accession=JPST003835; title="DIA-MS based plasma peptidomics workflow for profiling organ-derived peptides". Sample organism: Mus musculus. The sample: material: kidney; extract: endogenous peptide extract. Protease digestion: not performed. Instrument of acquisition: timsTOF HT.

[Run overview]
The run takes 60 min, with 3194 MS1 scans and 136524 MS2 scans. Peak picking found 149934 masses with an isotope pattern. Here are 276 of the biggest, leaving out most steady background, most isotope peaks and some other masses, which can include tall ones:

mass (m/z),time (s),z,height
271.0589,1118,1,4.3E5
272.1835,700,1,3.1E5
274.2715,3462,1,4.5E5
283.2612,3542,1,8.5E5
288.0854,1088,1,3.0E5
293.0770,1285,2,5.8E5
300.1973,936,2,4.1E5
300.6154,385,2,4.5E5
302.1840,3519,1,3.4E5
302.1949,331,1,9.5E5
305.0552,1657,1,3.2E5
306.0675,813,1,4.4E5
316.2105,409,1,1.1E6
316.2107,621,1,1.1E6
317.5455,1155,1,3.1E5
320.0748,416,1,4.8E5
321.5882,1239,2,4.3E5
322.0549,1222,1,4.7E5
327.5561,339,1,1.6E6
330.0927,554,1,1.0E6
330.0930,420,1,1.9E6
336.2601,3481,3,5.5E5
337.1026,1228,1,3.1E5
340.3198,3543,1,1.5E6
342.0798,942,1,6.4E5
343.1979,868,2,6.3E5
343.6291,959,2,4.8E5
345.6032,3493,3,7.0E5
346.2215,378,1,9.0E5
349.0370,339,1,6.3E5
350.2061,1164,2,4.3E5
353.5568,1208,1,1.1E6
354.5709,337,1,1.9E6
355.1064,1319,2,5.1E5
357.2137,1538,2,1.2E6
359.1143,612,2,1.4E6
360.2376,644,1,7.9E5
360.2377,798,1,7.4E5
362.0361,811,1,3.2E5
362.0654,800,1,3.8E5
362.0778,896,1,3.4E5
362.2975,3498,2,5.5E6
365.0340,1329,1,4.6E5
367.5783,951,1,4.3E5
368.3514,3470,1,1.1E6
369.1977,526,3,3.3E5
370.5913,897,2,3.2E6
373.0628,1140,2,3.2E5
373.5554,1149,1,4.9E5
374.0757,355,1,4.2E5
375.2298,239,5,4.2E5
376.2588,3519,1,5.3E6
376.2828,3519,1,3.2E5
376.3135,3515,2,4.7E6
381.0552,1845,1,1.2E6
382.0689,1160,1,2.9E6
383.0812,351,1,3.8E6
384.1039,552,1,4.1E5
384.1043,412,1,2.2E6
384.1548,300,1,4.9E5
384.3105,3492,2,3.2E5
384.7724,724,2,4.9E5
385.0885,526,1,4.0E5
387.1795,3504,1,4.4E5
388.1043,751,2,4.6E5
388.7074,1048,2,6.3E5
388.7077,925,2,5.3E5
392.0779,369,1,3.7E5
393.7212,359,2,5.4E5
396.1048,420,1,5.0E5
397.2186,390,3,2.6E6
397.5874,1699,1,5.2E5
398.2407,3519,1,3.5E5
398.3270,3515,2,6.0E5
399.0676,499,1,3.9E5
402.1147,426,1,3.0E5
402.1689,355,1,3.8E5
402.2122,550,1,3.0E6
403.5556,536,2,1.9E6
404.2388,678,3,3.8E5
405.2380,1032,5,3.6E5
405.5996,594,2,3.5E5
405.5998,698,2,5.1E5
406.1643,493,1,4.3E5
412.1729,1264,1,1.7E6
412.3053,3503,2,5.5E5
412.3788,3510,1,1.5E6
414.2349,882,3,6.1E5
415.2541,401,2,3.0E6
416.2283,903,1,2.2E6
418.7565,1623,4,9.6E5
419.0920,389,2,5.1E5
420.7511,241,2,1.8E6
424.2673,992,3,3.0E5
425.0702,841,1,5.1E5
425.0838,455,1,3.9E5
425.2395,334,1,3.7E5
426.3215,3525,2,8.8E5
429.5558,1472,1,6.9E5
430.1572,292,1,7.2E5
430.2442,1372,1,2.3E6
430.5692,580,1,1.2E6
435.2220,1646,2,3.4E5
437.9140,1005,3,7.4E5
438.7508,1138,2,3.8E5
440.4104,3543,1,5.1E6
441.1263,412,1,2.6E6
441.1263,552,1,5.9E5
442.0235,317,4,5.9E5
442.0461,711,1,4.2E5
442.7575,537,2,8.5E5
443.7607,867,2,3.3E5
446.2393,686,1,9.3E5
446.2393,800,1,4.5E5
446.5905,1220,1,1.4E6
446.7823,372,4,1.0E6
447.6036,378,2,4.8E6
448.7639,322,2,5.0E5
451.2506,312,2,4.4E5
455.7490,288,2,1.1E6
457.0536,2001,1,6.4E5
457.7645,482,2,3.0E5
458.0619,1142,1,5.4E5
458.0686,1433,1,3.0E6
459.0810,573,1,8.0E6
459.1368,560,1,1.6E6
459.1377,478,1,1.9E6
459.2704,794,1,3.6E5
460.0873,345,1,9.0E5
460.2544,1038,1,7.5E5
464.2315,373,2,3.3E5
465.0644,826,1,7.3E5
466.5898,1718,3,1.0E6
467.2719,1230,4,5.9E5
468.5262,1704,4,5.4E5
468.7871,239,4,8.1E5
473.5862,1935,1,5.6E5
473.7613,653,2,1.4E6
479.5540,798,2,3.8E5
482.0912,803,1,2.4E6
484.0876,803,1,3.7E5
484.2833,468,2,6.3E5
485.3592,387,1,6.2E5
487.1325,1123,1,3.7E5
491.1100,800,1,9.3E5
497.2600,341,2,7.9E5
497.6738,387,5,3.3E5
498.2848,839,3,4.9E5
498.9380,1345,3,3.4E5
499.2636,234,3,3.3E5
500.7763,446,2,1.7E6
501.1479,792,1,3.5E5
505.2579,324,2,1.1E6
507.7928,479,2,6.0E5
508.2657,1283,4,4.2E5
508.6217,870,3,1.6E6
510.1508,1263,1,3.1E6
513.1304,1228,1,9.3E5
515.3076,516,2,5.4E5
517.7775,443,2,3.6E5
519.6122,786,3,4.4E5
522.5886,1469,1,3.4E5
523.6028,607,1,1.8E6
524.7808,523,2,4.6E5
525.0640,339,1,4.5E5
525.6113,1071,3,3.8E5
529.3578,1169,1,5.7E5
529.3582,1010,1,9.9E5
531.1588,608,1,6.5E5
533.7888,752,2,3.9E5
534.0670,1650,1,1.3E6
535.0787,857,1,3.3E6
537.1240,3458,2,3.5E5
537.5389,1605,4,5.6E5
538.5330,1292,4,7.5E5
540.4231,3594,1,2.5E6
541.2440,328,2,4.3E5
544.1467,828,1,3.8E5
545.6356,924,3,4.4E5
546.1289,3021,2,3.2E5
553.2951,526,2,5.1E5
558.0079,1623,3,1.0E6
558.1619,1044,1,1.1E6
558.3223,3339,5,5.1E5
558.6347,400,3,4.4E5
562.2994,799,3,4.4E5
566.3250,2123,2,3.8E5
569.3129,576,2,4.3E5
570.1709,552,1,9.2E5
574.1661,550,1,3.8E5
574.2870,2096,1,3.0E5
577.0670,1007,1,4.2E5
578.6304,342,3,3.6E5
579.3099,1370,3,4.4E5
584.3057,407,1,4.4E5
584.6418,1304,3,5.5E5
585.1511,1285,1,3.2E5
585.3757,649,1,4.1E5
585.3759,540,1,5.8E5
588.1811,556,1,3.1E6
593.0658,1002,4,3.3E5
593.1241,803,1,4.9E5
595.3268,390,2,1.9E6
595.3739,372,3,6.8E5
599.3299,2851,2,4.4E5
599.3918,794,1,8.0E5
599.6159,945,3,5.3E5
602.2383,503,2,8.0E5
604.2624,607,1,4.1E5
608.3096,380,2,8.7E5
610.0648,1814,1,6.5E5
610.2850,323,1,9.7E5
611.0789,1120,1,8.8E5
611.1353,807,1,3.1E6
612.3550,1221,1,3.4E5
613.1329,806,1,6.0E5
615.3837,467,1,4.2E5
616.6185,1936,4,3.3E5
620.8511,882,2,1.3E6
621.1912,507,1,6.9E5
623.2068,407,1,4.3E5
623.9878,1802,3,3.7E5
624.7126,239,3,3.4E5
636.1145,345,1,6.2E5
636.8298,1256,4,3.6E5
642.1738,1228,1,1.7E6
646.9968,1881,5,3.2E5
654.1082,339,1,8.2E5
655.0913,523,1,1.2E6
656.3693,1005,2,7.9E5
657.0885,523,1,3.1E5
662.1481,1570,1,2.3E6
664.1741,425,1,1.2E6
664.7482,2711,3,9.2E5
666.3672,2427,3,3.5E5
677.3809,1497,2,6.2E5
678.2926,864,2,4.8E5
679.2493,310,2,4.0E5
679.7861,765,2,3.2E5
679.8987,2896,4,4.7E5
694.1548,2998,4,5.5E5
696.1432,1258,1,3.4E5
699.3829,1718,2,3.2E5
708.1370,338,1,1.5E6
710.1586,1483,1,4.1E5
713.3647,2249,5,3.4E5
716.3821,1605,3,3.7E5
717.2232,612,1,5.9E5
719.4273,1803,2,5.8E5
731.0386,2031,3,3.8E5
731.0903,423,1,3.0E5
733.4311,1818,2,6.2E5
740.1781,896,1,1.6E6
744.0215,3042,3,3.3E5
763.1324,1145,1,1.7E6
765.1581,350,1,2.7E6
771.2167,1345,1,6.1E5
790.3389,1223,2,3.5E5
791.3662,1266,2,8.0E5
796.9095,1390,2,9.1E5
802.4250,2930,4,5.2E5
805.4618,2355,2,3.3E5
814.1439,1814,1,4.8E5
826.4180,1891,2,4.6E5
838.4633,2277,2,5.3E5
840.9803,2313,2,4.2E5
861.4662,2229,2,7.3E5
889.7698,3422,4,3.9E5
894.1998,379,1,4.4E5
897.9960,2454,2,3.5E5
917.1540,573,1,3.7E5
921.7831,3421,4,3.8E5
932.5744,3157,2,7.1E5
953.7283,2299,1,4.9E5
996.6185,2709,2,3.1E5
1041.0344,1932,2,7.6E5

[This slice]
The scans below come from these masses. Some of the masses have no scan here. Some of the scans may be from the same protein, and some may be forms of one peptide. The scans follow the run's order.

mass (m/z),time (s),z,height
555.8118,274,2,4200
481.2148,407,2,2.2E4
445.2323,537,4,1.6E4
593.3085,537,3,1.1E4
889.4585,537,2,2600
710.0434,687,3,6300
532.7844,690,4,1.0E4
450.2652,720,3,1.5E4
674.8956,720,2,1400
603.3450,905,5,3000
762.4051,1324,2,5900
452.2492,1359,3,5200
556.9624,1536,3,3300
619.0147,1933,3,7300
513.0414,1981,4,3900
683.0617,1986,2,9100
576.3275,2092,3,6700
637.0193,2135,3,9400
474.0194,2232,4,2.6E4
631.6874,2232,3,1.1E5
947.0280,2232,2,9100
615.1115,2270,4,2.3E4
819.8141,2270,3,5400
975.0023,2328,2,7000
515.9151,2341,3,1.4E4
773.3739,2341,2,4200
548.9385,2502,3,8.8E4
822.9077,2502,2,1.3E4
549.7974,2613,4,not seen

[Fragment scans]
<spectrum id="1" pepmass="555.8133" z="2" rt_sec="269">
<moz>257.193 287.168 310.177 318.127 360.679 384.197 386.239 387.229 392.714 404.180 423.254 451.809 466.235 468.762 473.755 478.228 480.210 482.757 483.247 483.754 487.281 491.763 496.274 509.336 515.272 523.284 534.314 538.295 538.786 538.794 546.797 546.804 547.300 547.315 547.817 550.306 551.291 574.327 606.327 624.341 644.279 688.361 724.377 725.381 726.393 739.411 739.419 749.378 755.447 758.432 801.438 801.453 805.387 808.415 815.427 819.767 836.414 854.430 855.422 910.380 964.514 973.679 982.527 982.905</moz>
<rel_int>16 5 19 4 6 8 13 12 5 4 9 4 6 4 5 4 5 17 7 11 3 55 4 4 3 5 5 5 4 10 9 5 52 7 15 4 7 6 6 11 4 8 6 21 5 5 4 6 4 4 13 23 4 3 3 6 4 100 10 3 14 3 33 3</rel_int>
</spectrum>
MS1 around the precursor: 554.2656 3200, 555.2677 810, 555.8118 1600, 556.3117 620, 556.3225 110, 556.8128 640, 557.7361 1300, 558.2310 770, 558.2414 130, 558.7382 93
Candidate: KKETSNLYK
Certainty: confident
Also possible: -
From: Protein NipSnap homolog 1 (Nipsnap1, O55125)
Matched peaks: 257.193 = b2; 310.177 = y2; 318.127 = int ETS; 386.239 = b3; 392.714 = b7-NH3 2+; 423.254 = y3; 473.755 = b8-H2O 2+; 478.228 = int SNLY; 482.757 = b8 2+; 483.247 = y8-NH3 2+; 487.281 = b4; 491.763 = y8 2+; 546.804 = prec-H2O 2+; 547.300 = prec-NH3 2+; 574.327 = b5; 606.327 = y5-H2O; 624.341 = y5; 688.361 = b6; 725.381 = y6; 801.453 = b7; 836.414 = y7-H2O; 854.430 = y7; 964.514 = b8; 982.527 = y8

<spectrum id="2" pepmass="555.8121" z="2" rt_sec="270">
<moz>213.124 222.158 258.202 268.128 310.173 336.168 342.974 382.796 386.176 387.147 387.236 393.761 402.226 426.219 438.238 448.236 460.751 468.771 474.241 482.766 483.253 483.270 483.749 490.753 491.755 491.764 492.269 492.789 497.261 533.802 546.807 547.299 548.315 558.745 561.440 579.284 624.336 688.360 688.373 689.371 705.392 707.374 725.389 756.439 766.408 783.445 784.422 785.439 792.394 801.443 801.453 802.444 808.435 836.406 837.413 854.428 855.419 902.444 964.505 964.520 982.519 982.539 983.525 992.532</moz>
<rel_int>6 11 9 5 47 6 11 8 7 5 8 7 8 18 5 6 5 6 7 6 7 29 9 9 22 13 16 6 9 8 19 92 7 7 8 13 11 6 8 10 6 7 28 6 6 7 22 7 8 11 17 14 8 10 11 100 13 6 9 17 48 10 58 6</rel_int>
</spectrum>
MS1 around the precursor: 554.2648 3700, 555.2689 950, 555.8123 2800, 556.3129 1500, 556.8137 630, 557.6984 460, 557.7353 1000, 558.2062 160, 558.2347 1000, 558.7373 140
Same precursor as scan 1 and at about the same time. The peaks in common include that scan's b8, b8 2+, y2, y5, y6, y7, y8 and y8 2+.
Candidate: KKETSNLYK
Certainty: confident
Also possible: -
From: Protein NipSnap homolog 1 (Nipsnap1, O55125)
Matched peaks: 310.173 = y2; 336.168 = b6-NH3 2+; 474.241 = b8-NH3 2+; 482.766 = b8 2+; 483.253 = y8-NH3 2+; 491.764 = y8 2+; 492.269 = y8 2+ 13C; 546.807 = prec-H2O 2+; 547.299 = prec-NH3 2+; 624.336 = y5; 688.360 = b6; 707.374 = y6-H2O; 725.389 = y6; 783.445 = b7-H2O; 784.422 = b7-NH3; 801.443 = b7; 836.406 = y7-H2O; 837.413 = y7-NH3; 854.428 = y7; 964.505 = b8; 982.519 = y8; 983.525 = y8 13C

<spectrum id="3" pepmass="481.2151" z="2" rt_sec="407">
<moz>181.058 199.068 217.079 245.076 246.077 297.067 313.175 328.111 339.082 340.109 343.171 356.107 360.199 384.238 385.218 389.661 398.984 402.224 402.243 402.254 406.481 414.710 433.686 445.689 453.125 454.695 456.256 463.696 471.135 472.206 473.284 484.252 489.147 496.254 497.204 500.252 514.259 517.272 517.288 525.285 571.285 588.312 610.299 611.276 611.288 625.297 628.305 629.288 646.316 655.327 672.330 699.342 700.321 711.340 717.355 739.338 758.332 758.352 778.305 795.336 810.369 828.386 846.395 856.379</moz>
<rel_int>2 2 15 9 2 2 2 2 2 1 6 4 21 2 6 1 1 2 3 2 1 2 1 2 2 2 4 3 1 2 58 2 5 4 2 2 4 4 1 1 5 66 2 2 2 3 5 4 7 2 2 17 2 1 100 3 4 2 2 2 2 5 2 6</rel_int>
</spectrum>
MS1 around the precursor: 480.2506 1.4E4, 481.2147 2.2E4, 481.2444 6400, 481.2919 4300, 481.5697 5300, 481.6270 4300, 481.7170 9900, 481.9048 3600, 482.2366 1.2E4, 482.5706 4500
Candidate: DEEDIRNA
Certainty: confident
Also possible: -
From: Isocitrate dehydrogenase [NAD] subunit gamma 1, mitochondrial (Idh3g, P70404) (or a close relative)
Matched peaks: 217.079 = a2; 245.076 = b2; 343.171 = y3-NH3; 356.107 = b3-H2O; 360.199 = y3; 384.238 = int IRN; 385.218 = int DIR; 456.256 = y4-NH3; 471.135 = b4-H2O; 472.206 = prec-H2O 2+; 473.284 = y4; 489.147 = b4; 514.259 = int EDIR; 571.285 = y5-NH3; 588.312 = y5; 699.342 = y6-H2O; 700.321 = y6-NH3; 717.355 = y6; 758.332 = b6; 828.386 = y7-H2O; 846.395 = y7

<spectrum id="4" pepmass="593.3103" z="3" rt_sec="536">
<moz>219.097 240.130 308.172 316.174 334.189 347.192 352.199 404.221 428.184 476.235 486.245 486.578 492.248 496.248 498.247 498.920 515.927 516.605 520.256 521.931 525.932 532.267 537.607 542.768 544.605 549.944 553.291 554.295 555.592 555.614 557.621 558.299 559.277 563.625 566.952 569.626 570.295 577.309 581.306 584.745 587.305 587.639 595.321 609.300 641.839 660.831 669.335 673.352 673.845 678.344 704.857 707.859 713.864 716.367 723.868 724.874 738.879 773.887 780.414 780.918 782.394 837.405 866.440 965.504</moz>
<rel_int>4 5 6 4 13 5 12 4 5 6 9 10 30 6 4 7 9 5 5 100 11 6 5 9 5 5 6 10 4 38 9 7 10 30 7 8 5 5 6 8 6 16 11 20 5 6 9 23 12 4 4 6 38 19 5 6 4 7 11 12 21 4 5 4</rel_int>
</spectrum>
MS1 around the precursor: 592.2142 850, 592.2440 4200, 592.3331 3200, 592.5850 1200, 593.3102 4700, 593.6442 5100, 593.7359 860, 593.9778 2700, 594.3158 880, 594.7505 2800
Candidate: LTHGSVVSTRTYEKEA
Certainty: confident
Also possible: -
From: Fatty acid-binding protein, heart (Fabp3, P11404)
Matched peaks: 219.097 = y2; 334.189 = b3-H2O; 347.192 = y3; 352.199 = b3; 476.235 = y4; 496.248 = b5; 521.931 = y14 3+; 542.768 = y9 2+; 555.614 = y15 3+; 577.309 = b6-H2O; 587.305 = prec-H2O 3+; 587.639 = prec-NH3 3+; 595.321 = b6; 641.839 = y11 2+; 704.857 = y13-H2O 2+; 707.859 = b13-NH3 2+; 713.864 = y13 2+; 716.367 = b13 2+; 773.887 = y14-NH3 2+; 780.414 = b14 2+; 780.918 = b14 2+ 13C; 782.394 = y14 2+

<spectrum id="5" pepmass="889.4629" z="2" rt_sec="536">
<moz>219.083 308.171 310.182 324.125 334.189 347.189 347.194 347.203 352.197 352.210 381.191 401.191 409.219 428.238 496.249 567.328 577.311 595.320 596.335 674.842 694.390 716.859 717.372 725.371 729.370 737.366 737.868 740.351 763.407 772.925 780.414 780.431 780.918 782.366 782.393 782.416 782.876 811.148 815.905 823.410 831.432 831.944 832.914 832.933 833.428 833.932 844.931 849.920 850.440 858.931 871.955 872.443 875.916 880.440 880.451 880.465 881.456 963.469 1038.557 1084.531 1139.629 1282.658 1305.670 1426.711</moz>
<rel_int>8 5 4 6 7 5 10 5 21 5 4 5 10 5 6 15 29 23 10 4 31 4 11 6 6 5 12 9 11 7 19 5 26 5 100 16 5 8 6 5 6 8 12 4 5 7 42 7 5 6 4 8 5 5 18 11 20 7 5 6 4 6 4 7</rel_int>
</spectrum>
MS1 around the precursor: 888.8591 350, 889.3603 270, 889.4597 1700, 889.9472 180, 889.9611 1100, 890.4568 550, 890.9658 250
Same neutral mass as scan 4, in a different charge state and at about the same time. Shared peaks include that scan's b3, b5, b6, b14 2+, y3 and y14 2+.
Candidate: LTHGSVVSTRTYEKEA
Certainty: confident
Also possible: -
From: Fatty acid-binding protein, heart (Fabp3, P11404)
Matched peaks: 334.189 = b3-H2O; 347.194 = y3; 352.197 = b3; 381.191 = int HGSV; 409.219 = b4; 496.249 = b5; 567.328 = a6; 577.311 = b6-H2O; 595.320 = b6; 694.390 = b7; 740.351 = y6; 763.407 = b8-H2O; 780.414 = b14 2+; 780.918 = b14 2+ 13C; 782.393 = y14 2+; 832.914 = y15 2+; 844.931 = b15 2+; 880.451 = prec-H2O 2+; 1038.557 = b10; 1084.531 = y9; 1139.629 = b11; 1282.658 = y11; 1426.711 = y13

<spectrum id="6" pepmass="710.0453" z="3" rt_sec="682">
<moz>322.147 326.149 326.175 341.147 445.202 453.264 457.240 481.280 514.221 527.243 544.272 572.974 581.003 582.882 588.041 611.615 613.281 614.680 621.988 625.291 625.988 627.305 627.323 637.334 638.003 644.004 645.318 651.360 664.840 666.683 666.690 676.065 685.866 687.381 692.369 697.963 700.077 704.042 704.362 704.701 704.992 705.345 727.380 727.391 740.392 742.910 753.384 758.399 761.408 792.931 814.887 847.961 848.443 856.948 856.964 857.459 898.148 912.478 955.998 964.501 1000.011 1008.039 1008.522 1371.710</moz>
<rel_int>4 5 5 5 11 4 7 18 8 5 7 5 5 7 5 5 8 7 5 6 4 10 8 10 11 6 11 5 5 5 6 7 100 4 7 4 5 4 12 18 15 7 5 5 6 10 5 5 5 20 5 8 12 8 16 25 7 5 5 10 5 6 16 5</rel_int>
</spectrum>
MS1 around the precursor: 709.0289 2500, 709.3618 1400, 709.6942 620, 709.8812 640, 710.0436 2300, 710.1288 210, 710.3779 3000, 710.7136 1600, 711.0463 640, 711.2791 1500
Candidate: ISSQQTIPPSAKYGGRHTVT
Certainty: probable
Also possible: -
From: Isocitrate dehydrogenase [NAD] subunit gamma 1, mitochondrial (Idh3g, P70404)
Matched peaks: 445.202 = int SQQT; 457.240 = y4; 481.280 = int PPSAK; 527.243 = b5-NH3; 544.272 = b5; 627.305 = b6-H2O; 637.334 = y12 2+; 645.318 = b6; 685.866 = y13 2+; 692.369 = b13-H2O 2+; 704.042 = prec-H2O 3+; 704.362 = prec-NH3 3+; 704.701 = prec-NH3 3+ 13C; 727.380 = y7; 740.392 = b7-H2O; 758.399 = b7; 792.931 = y15 2+; 847.961 = y16-H2O 2+; 848.443 = y16-NH3 2+; 856.964 = y16 2+; 857.459 = y16 2+ 13C; 912.478 = y17-NH3 2+; 955.998 = y18-NH3 2+; 964.501 = y18 2+; 1008.039 = y19 2+

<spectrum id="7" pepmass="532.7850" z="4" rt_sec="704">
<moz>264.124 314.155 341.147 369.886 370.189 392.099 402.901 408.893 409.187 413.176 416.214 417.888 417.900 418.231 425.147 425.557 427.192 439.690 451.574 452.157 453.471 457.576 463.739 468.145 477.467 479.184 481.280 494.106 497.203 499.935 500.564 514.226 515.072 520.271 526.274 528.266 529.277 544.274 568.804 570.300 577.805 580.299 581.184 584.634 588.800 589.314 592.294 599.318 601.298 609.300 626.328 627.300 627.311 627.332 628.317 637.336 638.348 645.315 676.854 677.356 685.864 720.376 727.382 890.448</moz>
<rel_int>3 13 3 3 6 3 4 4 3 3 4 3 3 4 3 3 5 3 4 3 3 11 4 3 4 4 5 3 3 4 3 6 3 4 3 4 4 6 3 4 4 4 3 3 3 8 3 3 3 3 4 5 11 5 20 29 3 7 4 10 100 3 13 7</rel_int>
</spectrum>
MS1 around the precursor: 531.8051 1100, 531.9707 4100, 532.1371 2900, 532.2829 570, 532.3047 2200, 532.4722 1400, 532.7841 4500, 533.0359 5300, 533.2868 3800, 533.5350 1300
Same neutral mass as scan 6, in a different charge state and at about the same time. The peaks in common include scan 6's b5, b6, y7, y12 2+ and y13 2+.
Candidate: ISSQQTIPPSAKYGGRHTVT
Certainty: probable
Also possible: -
From: Isocitrate dehydrogenase [NAD] subunit gamma 1, mitochondrial (Idh3g, P70404)
Matched peaks: 416.214 = b4; 457.576 = y13 3+; 481.280 = int PPSAK; 544.274 = b5; 580.299 = y11-NH3 2+; 627.311 = b6-H2O; 637.336 = y12 2+; 645.315 = b6; 676.854 = y13-H2O 2+; 677.356 = y13-NH3 2+; 685.864 = y13 2+; 727.382 = y7; 890.448 = y8

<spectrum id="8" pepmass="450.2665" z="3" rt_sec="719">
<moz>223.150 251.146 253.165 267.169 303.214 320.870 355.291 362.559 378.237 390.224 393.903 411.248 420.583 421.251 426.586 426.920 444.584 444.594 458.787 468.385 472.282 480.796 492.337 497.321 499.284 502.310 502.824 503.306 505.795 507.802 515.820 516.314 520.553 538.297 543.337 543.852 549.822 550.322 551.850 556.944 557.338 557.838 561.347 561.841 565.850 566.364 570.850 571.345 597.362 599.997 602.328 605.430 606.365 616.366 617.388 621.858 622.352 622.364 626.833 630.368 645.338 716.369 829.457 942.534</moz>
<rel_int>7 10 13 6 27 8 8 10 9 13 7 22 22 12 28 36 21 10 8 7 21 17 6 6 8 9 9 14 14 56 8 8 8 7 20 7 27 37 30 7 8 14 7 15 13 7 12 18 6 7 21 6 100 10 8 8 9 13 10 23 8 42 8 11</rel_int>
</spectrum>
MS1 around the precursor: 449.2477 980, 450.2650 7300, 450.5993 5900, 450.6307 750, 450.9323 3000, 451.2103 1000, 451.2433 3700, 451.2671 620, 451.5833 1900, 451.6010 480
Candidate: HIRIINGRAVEA
Certainty: confident
Also possible: -
From: Isocitrate dehydrogenase [NAD] subunit gamma 1, mitochondrial (Idh3g, P70404)
Matched peaks: 251.146 = b2; 390.224 = b3-NH3; 444.594 = prec-NH3 3+; 472.282 = b8-NH3 2+; 480.796 = b8 2+; 497.321 = int RIIN; 503.306 = b4-NH3; 507.802 = b9-NH3 2+; 516.314 = b9 2+; 549.822 = y10 2+; 557.338 = b10-NH3 2+; 565.850 = b10 2+; 597.362 = y11-H2O 2+; 602.328 = y6; 606.365 = y11 2+; 621.858 = b11-NH3 2+; 630.368 = b11 2+; 716.369 = y7; 829.457 = y8; 942.534 = y9

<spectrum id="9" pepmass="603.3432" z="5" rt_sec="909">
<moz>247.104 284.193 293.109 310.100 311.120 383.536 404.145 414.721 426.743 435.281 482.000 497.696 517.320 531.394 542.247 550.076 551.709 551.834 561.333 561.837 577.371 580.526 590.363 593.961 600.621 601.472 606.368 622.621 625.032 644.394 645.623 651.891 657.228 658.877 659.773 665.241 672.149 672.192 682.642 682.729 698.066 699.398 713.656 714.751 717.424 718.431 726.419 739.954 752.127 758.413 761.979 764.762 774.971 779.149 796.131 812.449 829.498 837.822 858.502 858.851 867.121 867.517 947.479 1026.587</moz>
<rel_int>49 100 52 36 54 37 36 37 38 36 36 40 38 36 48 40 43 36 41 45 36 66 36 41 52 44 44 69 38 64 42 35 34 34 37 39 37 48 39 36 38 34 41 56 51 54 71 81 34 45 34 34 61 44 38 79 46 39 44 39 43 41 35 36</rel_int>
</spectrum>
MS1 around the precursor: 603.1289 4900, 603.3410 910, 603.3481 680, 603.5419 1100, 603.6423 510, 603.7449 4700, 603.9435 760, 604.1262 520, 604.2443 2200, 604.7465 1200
Candidate: unassigned

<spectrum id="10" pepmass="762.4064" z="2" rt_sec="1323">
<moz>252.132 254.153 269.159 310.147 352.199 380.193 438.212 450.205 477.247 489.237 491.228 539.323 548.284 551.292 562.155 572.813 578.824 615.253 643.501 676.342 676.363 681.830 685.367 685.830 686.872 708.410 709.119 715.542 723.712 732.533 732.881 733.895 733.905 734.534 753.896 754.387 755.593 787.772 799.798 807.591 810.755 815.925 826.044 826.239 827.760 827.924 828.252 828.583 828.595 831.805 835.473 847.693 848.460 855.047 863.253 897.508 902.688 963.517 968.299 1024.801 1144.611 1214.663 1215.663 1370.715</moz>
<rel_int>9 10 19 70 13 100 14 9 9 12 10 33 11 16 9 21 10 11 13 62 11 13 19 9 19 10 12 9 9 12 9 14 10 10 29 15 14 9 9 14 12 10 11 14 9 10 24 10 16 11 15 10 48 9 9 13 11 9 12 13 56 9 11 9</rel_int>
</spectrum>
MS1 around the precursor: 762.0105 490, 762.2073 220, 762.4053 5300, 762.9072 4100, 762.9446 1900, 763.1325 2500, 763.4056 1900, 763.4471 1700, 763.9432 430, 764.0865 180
Candidate: GPPQPAQPSILQPGH
Certainty: confident
Also possible: -
From: SEC24 homolog D, COPII coat complex component (Sec24d, Q6NXL1)
Matched peaks: 252.132 = b3; 310.147 = y3; 352.199 = a4; 380.193 = b4; 438.212 = y4; 477.247 = b5; 539.323 = int PSILQ; 548.284 = b6; 551.292 = y5; 572.813 = y11 2+; 676.342 = b7; 676.363 = y13-H2O 2+; 685.367 = y13 2+; 733.895 = y14 2+; 753.896 = prec-NH3 2+; 848.460 = y8; 1144.611 = y11; 1214.663 = b12; 1215.663 = b12 13C

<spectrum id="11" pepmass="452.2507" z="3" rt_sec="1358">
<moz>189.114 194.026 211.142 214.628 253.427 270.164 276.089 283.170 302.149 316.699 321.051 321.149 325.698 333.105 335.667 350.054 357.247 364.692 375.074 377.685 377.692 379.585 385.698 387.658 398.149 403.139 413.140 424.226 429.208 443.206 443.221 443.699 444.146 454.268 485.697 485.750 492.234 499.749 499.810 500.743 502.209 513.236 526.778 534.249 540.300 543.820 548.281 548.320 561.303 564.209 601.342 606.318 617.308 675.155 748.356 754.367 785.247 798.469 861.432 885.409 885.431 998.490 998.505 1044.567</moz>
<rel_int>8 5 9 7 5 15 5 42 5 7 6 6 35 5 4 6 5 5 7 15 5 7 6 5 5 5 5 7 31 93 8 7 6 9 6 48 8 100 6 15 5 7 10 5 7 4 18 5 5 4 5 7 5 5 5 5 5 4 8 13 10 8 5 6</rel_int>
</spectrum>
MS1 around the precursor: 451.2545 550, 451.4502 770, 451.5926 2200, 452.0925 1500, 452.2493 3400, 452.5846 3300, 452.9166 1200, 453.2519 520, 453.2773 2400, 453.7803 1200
Candidate: HMESRIMIPLK
Certainty: confident
Also possible: -
From: Protein NipSnap homolog 1 (Nipsnap1, O55125)
Matched peaks: 321.149 = b5 2+; 357.247 = y3; 377.685 = b6 2+; 398.149 = b3; 443.206 = b7 2+; 499.749 = b8 2+; 543.820 = y9 2+; 548.281 = b9 2+; 754.367 = b6; 885.409 = b7; 998.490 = b8

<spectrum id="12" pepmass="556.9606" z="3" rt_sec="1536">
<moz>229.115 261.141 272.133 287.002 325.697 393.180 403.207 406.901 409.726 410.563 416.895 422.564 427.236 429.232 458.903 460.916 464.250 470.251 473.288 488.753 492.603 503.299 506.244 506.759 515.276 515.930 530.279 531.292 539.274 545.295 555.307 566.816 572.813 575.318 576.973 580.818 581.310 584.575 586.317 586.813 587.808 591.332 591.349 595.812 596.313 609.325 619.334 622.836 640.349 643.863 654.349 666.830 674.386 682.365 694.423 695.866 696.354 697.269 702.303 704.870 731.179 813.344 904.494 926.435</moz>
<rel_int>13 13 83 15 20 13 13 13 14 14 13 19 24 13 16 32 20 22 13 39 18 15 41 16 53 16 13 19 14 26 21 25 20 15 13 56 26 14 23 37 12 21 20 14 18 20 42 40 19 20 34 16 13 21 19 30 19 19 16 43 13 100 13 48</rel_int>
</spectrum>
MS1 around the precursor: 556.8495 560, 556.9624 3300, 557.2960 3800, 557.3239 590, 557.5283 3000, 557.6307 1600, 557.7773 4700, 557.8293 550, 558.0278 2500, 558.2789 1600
Candidate: RDPHLNKDLAFTLE
Certainty: confident
Also possible: -
From: NADP-dependent malic enzyme (Me1, P06801)
Matched peaks: 261.141 = y2; 272.133 = b2; 488.753 = b8 2+; 506.244 = b4; 545.295 = b9 2+; 580.818 = b10 2+; 619.334 = b5; 654.349 = b11 2+; 695.866 = b12-H2O 2+; 696.354 = b12-NH3 2+; 704.870 = b12 2+

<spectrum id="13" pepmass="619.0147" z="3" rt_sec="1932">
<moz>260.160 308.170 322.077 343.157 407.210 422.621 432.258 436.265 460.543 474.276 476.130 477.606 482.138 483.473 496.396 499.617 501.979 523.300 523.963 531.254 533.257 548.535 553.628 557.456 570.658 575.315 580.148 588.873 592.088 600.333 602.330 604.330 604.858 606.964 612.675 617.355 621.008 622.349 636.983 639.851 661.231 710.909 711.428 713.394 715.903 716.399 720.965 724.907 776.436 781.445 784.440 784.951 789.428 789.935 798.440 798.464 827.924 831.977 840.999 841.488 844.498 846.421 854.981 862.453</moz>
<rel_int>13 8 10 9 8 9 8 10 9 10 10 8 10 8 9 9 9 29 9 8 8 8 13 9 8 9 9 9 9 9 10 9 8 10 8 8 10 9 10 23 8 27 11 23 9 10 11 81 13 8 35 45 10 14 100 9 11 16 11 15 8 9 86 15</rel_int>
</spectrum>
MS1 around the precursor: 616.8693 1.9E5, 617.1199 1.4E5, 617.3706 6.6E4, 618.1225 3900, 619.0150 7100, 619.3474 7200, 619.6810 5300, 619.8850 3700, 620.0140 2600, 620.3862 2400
Candidate: AVHKANIMKLGDGLFLQ
Certainty: probable
Also possible: -
From: Isocitrate dehydrogenase [NAD] subunit gamma 1, mitochondrial (Idh3g, P70404)
Matched peaks: 260.160 = y2; 308.170 = b3; 436.265 = b4; 639.851 = b12 2+; 715.903 = b14-H2O 2+; 716.399 = b14-NH3 2+; 724.907 = b14 2+; 789.428 = b15-H2O 2+; 789.935 = b15-NH3 2+; 798.440 = b15 2+; 854.981 = b16 2+; 862.453 = y8

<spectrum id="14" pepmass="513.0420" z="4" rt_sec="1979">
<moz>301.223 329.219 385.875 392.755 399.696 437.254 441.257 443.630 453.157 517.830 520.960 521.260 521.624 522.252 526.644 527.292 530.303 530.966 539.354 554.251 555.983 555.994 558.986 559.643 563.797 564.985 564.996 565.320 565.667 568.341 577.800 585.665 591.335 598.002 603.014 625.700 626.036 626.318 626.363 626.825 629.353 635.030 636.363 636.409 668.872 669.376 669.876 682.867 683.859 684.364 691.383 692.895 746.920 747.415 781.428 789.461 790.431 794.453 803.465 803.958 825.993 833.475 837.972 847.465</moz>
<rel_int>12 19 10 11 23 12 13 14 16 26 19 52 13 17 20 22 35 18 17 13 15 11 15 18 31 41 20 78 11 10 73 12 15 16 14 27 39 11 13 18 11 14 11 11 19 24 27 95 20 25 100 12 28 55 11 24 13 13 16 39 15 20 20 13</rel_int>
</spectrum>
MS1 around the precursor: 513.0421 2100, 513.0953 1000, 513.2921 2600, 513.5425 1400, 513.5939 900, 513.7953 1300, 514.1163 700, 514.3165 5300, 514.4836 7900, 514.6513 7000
Candidate: RHMESRIMIPLKISPLQ
Certainty: confident
Also possible: -
From: Protein NipSnap homolog 1 (Nipsnap1, O55125)
Matched peaks: 329.219 = int KIS; 521.260 = b8 2+; 539.354 = int PLKIS; 554.251 = b4; 564.985 = b14 3+; 565.320 = b14 3+ 13C; 577.800 = b9 2+; 626.318 = b10 2+; 635.030 = b16 3+; 636.409 = int PLKISP; 682.867 = b11 2+; 746.920 = b12 2+; 794.453 = b13-H2O 2+; 803.465 = b13 2+; 837.972 = b14-H2O 2+

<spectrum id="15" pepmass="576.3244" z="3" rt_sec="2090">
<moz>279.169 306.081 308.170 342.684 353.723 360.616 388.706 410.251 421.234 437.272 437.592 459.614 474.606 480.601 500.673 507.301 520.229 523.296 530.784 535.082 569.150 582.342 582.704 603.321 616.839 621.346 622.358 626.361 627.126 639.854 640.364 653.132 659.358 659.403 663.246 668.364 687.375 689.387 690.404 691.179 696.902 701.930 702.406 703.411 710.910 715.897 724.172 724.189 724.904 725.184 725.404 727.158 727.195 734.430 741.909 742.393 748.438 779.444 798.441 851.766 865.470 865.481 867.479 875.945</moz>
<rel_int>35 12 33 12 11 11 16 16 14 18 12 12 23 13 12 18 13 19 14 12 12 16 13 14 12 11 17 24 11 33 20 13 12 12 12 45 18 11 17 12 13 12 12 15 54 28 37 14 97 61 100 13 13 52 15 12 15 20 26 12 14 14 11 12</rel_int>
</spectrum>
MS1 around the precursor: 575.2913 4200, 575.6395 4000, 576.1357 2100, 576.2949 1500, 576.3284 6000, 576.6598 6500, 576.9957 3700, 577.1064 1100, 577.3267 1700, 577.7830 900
Relative to scan 13, the neutral mass is about 128.07 Da lighter. The peaks in common include scan 13's b3, b12 2+, b14 2+ and b15 2+.
Candidate: AVHKANIMKLGDGLFL
Certainty: confident
Also possible: -
From: Isocitrate dehydrogenase [NAD] subunit gamma 1, mitochondrial (Idh3g, P70404)
Matched peaks: 279.169 = y2; 308.170 = b3; 507.301 = b5; 582.342 = b11 2+; 603.321 = y6-H2O; 621.346 = b6; 639.854 = b12 2+; 659.358 = b13-H2O 2+; 668.364 = b13 2+; 715.897 = b14-H2O 2+; 724.904 = b14 2+; 725.404 = b14 2+ 13C; 734.430 = b7; 798.441 = b15 2+; 865.470 = b8

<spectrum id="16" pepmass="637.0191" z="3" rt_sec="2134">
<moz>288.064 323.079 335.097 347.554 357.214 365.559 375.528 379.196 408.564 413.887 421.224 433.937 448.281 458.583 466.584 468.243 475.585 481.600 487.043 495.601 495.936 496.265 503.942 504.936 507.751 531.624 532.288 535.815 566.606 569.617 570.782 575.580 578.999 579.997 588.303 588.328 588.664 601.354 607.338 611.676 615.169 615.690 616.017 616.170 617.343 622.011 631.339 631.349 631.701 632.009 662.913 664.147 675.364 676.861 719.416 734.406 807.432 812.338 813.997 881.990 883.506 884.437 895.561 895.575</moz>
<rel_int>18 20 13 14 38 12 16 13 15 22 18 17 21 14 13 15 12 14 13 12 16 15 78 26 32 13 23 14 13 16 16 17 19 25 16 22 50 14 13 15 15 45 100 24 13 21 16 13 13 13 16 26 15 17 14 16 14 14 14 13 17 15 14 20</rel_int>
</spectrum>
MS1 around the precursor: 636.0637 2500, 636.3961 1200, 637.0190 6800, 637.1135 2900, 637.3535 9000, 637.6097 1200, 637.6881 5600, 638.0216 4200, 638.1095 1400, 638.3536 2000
Candidate: HMESRIM(+15.99)IPLKISPLQ
Certainty: likely
Also possible: HM(+15.99)ESRIMIPLKISPLQ [unlikely]
The peaks do not settle the modification site.
From: Protein NipSnap homolog 1 (Nipsnap1, O55125)
Matched peaks (top candidate): 357.214 = y3; 448.281 = y8 2+; 507.751 = b8 2+; 615.690 = prec-CH4SO 3+; 631.339 = prec-NH3 3+; 676.861 = b11 2+; 881.990 = b15 2+; 895.561 = y8

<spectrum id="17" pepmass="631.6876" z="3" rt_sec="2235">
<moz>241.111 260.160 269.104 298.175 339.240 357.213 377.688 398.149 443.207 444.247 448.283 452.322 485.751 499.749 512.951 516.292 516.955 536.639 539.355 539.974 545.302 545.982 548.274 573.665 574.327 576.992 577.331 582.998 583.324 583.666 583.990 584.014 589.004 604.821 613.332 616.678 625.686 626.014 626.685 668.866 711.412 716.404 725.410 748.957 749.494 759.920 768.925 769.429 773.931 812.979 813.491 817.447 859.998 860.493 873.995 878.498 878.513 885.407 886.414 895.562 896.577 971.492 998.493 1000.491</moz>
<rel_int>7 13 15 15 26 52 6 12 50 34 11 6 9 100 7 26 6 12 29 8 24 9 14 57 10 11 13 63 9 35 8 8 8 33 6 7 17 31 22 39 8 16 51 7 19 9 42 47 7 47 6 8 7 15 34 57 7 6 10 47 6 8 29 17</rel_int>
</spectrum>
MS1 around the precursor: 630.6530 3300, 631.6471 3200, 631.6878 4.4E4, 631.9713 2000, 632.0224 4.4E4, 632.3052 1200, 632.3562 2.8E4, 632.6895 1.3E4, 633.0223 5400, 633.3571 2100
Compared with scan 14, this peptide measures about 156.10 Da lighter. Moved by the same mass, divided by the ion's charge: scan 14's b4 to 398.149 (b3 here), b8 2+ to 443.207 (b7 2+ here), b9 2+ to 499.749 (b8 2+ here), b10 2+ to 548.274 (b9 2+ here), b11 2+ to 604.821 (b10 2+ here).
Candidate: HMESRIMIPLKISPLQ
Certainty: confident
Also possible: -
From: Protein NipSnap homolog 1 (Nipsnap1, O55125)
Matched peaks: 241.111 = a2; 260.160 = y2; 269.104 = b2; 298.175 = int ISP; 339.240 = int PLK; 357.213 = y3; 377.688 = b6 2+; 398.149 = b3; 443.207 = b7 2+; 444.247 = y4; 448.283 = y8 2+; 452.322 = int IPLK; 499.749 = b8 2+; 539.355 = int PLKIS; 548.274 = b9 2+; 604.821 = b10 2+; 625.686 = prec-H2O 3+; 626.014 = prec-NH3 3+; 668.866 = b11 2+; 716.404 = b12-H2O 2+; 725.410 = b12 2+; 759.920 = b13-H2O 2+; 768.925 = b13 2+; 769.429 = b13 2+ 13C; 812.979 = y14 2+; 817.447 = b14 2+; 873.995 = b15 2+; 878.498 = y15 2+; 885.407 = b7; 895.562 = y8; 998.493 = b8

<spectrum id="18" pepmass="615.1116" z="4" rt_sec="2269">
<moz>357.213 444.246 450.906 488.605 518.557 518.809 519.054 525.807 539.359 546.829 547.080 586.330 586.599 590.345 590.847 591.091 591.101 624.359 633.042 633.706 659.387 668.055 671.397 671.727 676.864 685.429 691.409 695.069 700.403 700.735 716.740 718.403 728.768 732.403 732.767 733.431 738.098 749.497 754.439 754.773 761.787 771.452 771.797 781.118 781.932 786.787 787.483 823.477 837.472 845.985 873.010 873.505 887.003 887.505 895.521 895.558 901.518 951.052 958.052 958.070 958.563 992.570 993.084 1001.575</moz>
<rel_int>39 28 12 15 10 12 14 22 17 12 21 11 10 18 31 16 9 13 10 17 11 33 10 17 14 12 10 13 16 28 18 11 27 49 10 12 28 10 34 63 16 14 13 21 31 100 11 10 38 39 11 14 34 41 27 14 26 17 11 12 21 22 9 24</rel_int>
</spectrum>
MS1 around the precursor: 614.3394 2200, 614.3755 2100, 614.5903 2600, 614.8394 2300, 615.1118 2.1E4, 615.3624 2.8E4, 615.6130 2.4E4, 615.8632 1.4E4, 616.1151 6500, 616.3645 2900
Relative to scan 14, this peptide measures about 408.28 Da heavier. Moved by the same mass, divided by the ion's charge: scan 14's b9 2+ to 781.932 (b13 2+ here), b11 2+ to 887.003 (b15 2+ here), b12 2+ to 951.052 (b16 2+ here).
Candidate: VPLVRHMESRIMIPLKISPLQ
Certainty: probable
Also possible: -
From: Protein NipSnap homolog 1 (Nipsnap1, O55125)
Matched peaks: 357.213 = y3; 444.246 = y4; 539.359 = int PLKIS; 590.345 = y20 4+; 685.429 = y6; 716.740 = y18 3+; 733.431 = b19 3+; 754.439 = y19 3+; 754.773 = y19 3+ 13C; 781.932 = b13 2+; 786.787 = y20 3+; 887.003 = b15 2+; 887.505 = b15 2+ 13C; 895.558 = y8; 951.052 = b16 2+

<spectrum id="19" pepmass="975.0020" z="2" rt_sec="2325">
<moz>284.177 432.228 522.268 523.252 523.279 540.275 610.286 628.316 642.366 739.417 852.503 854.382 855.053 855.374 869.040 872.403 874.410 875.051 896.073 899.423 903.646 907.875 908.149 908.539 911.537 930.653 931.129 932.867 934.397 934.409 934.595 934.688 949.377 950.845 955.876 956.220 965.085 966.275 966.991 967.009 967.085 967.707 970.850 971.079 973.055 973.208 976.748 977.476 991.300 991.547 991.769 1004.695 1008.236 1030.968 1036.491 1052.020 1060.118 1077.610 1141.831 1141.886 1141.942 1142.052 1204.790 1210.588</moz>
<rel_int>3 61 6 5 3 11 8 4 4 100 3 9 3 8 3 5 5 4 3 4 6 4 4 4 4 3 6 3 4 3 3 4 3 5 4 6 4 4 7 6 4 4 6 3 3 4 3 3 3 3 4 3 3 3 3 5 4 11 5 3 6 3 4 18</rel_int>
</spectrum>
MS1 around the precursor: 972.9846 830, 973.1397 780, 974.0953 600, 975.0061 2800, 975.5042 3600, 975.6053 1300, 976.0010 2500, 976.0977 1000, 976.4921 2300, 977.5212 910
Candidate: GPNTGLSGGMPGALPPLPGKM
Certainty: probable
Also possible: -
From: Mitochondrial import receptor subunit TOM22 homolog (Tomm22, Q9CPQ3)
Matched peaks: 432.228 = y4; 522.268 = b6-H2O; 523.252 = b6-NH3; 540.275 = b6; 610.286 = b7-NH3; 642.366 = y6; 739.417 = y7; 852.503 = y8; 854.382 = b10-H2O; 855.374 = b10-NH3; 872.403 = b10; 1077.610 = y11; 1210.588 = b14

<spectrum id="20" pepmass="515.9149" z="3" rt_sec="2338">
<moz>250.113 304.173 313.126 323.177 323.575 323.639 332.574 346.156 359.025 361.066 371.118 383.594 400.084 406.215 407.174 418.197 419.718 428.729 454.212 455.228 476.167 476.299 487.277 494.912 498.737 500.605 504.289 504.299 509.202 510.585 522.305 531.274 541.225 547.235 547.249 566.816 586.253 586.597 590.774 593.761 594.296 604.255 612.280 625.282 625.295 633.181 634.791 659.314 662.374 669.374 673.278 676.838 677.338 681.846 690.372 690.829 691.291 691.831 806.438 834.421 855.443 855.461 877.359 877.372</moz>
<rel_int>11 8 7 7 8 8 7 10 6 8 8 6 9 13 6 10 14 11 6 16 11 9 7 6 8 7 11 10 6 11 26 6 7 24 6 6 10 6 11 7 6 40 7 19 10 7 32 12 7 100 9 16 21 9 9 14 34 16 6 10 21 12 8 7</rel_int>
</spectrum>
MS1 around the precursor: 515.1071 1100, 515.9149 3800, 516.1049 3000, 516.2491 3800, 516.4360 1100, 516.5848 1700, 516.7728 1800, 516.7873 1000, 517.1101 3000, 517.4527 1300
Candidate: SKDSEGSWFRSLF
Certainty: confident
Also possible: -
From: Protein NipSnap homolog 1 (Nipsnap1, O55125)
Matched peaks: 418.197 = b4; 419.718 = y6-NH3 2+; 504.289 = y4-H2O; 522.305 = y4; 547.235 = b5; 586.253 = b6-H2O; 590.774 = b10 2+; 604.255 = b6; 625.282 = b11-H2O 2+; 669.374 = y5; 673.278 = b7-H2O; 690.829 = b12 2+; 691.291 = b7; 855.443 = y6; 877.372 = b8

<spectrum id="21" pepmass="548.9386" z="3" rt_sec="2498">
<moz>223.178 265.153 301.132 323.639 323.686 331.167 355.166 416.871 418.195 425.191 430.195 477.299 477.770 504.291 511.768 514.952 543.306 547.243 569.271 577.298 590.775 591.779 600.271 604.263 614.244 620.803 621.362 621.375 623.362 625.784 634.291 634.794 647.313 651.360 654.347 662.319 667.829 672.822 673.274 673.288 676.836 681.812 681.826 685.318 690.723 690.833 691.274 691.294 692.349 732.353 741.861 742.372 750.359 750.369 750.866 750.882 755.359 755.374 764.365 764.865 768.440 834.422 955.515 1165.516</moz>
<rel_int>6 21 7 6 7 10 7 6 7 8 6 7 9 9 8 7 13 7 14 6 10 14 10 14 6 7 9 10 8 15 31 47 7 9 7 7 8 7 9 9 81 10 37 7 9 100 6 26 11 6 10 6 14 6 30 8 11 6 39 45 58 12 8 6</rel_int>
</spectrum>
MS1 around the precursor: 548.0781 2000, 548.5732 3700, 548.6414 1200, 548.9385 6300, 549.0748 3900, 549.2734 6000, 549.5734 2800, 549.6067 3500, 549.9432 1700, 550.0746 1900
Compared with scan 20, this peptide measures about 99.07 Da heavier. Shared peaks include that scan's b4, b5, b6, b7, b10 2+ and b12 2+. Moved by the same mass: that scan's y4 to 621.375 (y5 here), y5 to 768.440 (y6 here).
Candidate: SKDSEGSWFRSLFV
Certainty: confident
Also possible: -
From: Protein NipSnap homolog 1 (Nipsnap1, O55125)
Matched peaks: 265.153 = y2; 331.167 = b3; 418.195 = b4; 477.770 = y7 2+; 547.243 = b5; 590.775 = b10 2+; 604.263 = b6; 621.375 = y5; 625.784 = b11-NH3 2+; 634.291 = b11 2+; 634.794 = b11 2+ 13C; 673.274 = b7-H2O; 681.826 = b12-H2O 2+; 690.833 = b12 2+; 691.294 = b7; 755.359 = b13-H2O 2+; 764.365 = b13 2+; 764.865 = b13 2+ 13C; 768.440 = y6

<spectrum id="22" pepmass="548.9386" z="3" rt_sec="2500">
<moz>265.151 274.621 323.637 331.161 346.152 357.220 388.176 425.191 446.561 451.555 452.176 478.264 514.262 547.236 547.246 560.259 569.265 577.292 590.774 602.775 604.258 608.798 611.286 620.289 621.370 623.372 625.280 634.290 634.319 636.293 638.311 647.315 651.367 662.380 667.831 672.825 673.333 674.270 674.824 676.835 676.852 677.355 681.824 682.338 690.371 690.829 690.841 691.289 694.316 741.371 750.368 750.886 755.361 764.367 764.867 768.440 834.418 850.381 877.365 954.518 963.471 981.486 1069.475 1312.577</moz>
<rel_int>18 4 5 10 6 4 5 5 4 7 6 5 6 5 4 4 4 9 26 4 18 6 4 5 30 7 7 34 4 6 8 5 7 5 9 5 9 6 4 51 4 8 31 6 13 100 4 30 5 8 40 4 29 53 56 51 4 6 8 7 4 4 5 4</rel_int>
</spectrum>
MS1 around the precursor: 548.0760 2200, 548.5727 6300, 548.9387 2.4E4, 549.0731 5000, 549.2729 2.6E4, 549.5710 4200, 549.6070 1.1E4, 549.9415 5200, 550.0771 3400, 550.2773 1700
Same precursor as scan 21 and at about the same time. Recurring here: that scan's b7, b10 2+, b11 2+, b12 2+, b13 2+, y2, y5 and y6.
Candidate: SKDSEGSWFRSLFV
Certainty: confident
Also possible: -
From: Protein NipSnap homolog 1 (Nipsnap1, O55125)
Matched peaks: 265.151 = y2; 331.161 = b3; 346.152 = b7 2+; 547.236 = b5; 577.292 = int SWFR; 590.774 = b10 2+; 604.258 = b6; 621.370 = y5; 625.280 = b11-H2O 2+; 634.290 = b11 2+; 674.270 = b7-NH3; 681.824 = b12-H2O 2+; 690.829 = b12 2+; 691.289 = b7; 755.361 = b13-H2O 2+; 764.367 = b13 2+; 764.867 = b13 2+ 13C; 768.440 = y6; 877.365 = b8; 954.518 = y7

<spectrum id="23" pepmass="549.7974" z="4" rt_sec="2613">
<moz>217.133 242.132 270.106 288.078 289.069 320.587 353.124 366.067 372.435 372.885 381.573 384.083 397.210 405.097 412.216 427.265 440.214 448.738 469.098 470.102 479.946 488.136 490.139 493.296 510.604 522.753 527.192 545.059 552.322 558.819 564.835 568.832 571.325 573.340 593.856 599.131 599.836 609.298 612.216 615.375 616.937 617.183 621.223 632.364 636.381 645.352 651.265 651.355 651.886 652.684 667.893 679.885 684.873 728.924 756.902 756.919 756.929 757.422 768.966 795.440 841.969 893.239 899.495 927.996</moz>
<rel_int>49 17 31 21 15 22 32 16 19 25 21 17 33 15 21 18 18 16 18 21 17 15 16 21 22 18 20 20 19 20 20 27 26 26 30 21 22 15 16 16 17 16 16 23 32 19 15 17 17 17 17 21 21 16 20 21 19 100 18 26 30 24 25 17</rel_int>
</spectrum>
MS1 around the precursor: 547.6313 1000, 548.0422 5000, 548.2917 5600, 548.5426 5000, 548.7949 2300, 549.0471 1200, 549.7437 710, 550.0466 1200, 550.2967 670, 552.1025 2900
Candidate: MIPGDGIGPELMLHVKSVFR
Certainty: confident
Also possible: -
From: Isocitrate dehydrogenase [NAD] subunit gamma 1, mitochondrial (Idh3g, P70404)
Matched peaks: 217.133 = a2; 270.106 = int PGD; 372.885 = y9 3+; 397.210 = int IGPE; 440.214 = int PGDGI; 493.296 = y8 2+; 558.819 = y9 2+; 615.375 = y10 2+; 636.381 = y5; 651.355 = y18 3+; 679.885 = y11 2+; 756.919 = y13 2+; 841.969 = y15 2+; 899.495 = y16 2+; 927.996 = y17 2+

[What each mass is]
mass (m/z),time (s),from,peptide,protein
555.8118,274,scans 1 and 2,KKETSNLYK,Nipsnap1
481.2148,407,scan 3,DEEDIRNA,Idh3g (or a close relative)
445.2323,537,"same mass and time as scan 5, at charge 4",LTHGSVVSTRTYEKEA,Fabp3
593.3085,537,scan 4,LTHGSVVSTRTYEKEA,Fabp3
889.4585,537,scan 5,LTHGSVVSTRTYEKEA,Fabp3
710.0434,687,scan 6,ISSQQTIPPSAKYGGRHTVT,Idh3g
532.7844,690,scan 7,ISSQQTIPPSAKYGGRHTVT,Idh3g
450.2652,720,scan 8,HIRIINGRAVEA,Idh3g
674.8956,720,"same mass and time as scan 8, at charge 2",HIRIINGRAVEA,Idh3g
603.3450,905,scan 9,unknown,-
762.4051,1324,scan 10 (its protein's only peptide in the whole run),GPPQPAQPSILQPGH,Sec24d (rests on one peptide)
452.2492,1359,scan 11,HMESRIMIPLK,Nipsnap1
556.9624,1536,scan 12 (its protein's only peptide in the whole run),RDPHLNKDLAFTLE,Me1 (rests on one peptide)
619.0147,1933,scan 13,AVHKANIMKLGDGLFLQ,Idh3g
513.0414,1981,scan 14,RHMESRIMIPLKISPLQ,Nipsnap1
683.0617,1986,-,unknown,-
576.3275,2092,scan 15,AVHKANIMKLGDGLFL,Idh3g
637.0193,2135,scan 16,HMESRIM(+15.99)IPLKISPLQ (site uncertain),Nipsnap1
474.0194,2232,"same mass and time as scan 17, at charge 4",HMESRIMIPLKISPLQ,Nipsnap1
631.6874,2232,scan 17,HMESRIMIPLKISPLQ,Nipsnap1
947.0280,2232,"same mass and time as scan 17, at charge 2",HMESRIMIPLKISPLQ,Nipsnap1
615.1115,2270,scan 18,VPLVRHMESRIMIPLKISPLQ,Nipsnap1
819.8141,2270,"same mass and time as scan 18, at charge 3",VPLVRHMESRIMIPLKISPLQ,Nipsnap1
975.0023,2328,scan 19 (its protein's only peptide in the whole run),GPNTGLSGGMPGALPPLPGKM,Tomm22 (rests on one peptide)
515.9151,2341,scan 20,SKDSEGSWFRSLF,Nipsnap1
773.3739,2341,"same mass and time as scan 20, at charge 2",SKDSEGSWFRSLF,Nipsnap1
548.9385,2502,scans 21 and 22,SKDSEGSWFRSLFV,Nipsnap1
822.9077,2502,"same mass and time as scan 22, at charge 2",SKDSEGSWFRSLFV,Nipsnap1
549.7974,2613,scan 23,MIPGDGIGPELMLHVKSVFR,Idh3g

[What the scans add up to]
- Scans 1, 2, 11, 14, 16, 17, 18, 20, 21 and 22: 7 peptides of Protein NipSnap homolog 1 (Nipsnap1, O55125). These scans cover residues 36-49, 65-73 and 264-284 of its 284 residues.
- Scans 3, 6, 7, 8, 13, 15 and 23: 6 peptides of Isocitrate dehydrogenase [NAD] subunit gamma 1, mitochondrial (Idh3g, P70404). These scans cover residues 39-78, 96-103, 218-234 and 382-393 of its 393 residues. 1 of the peptides could also come from a close relative.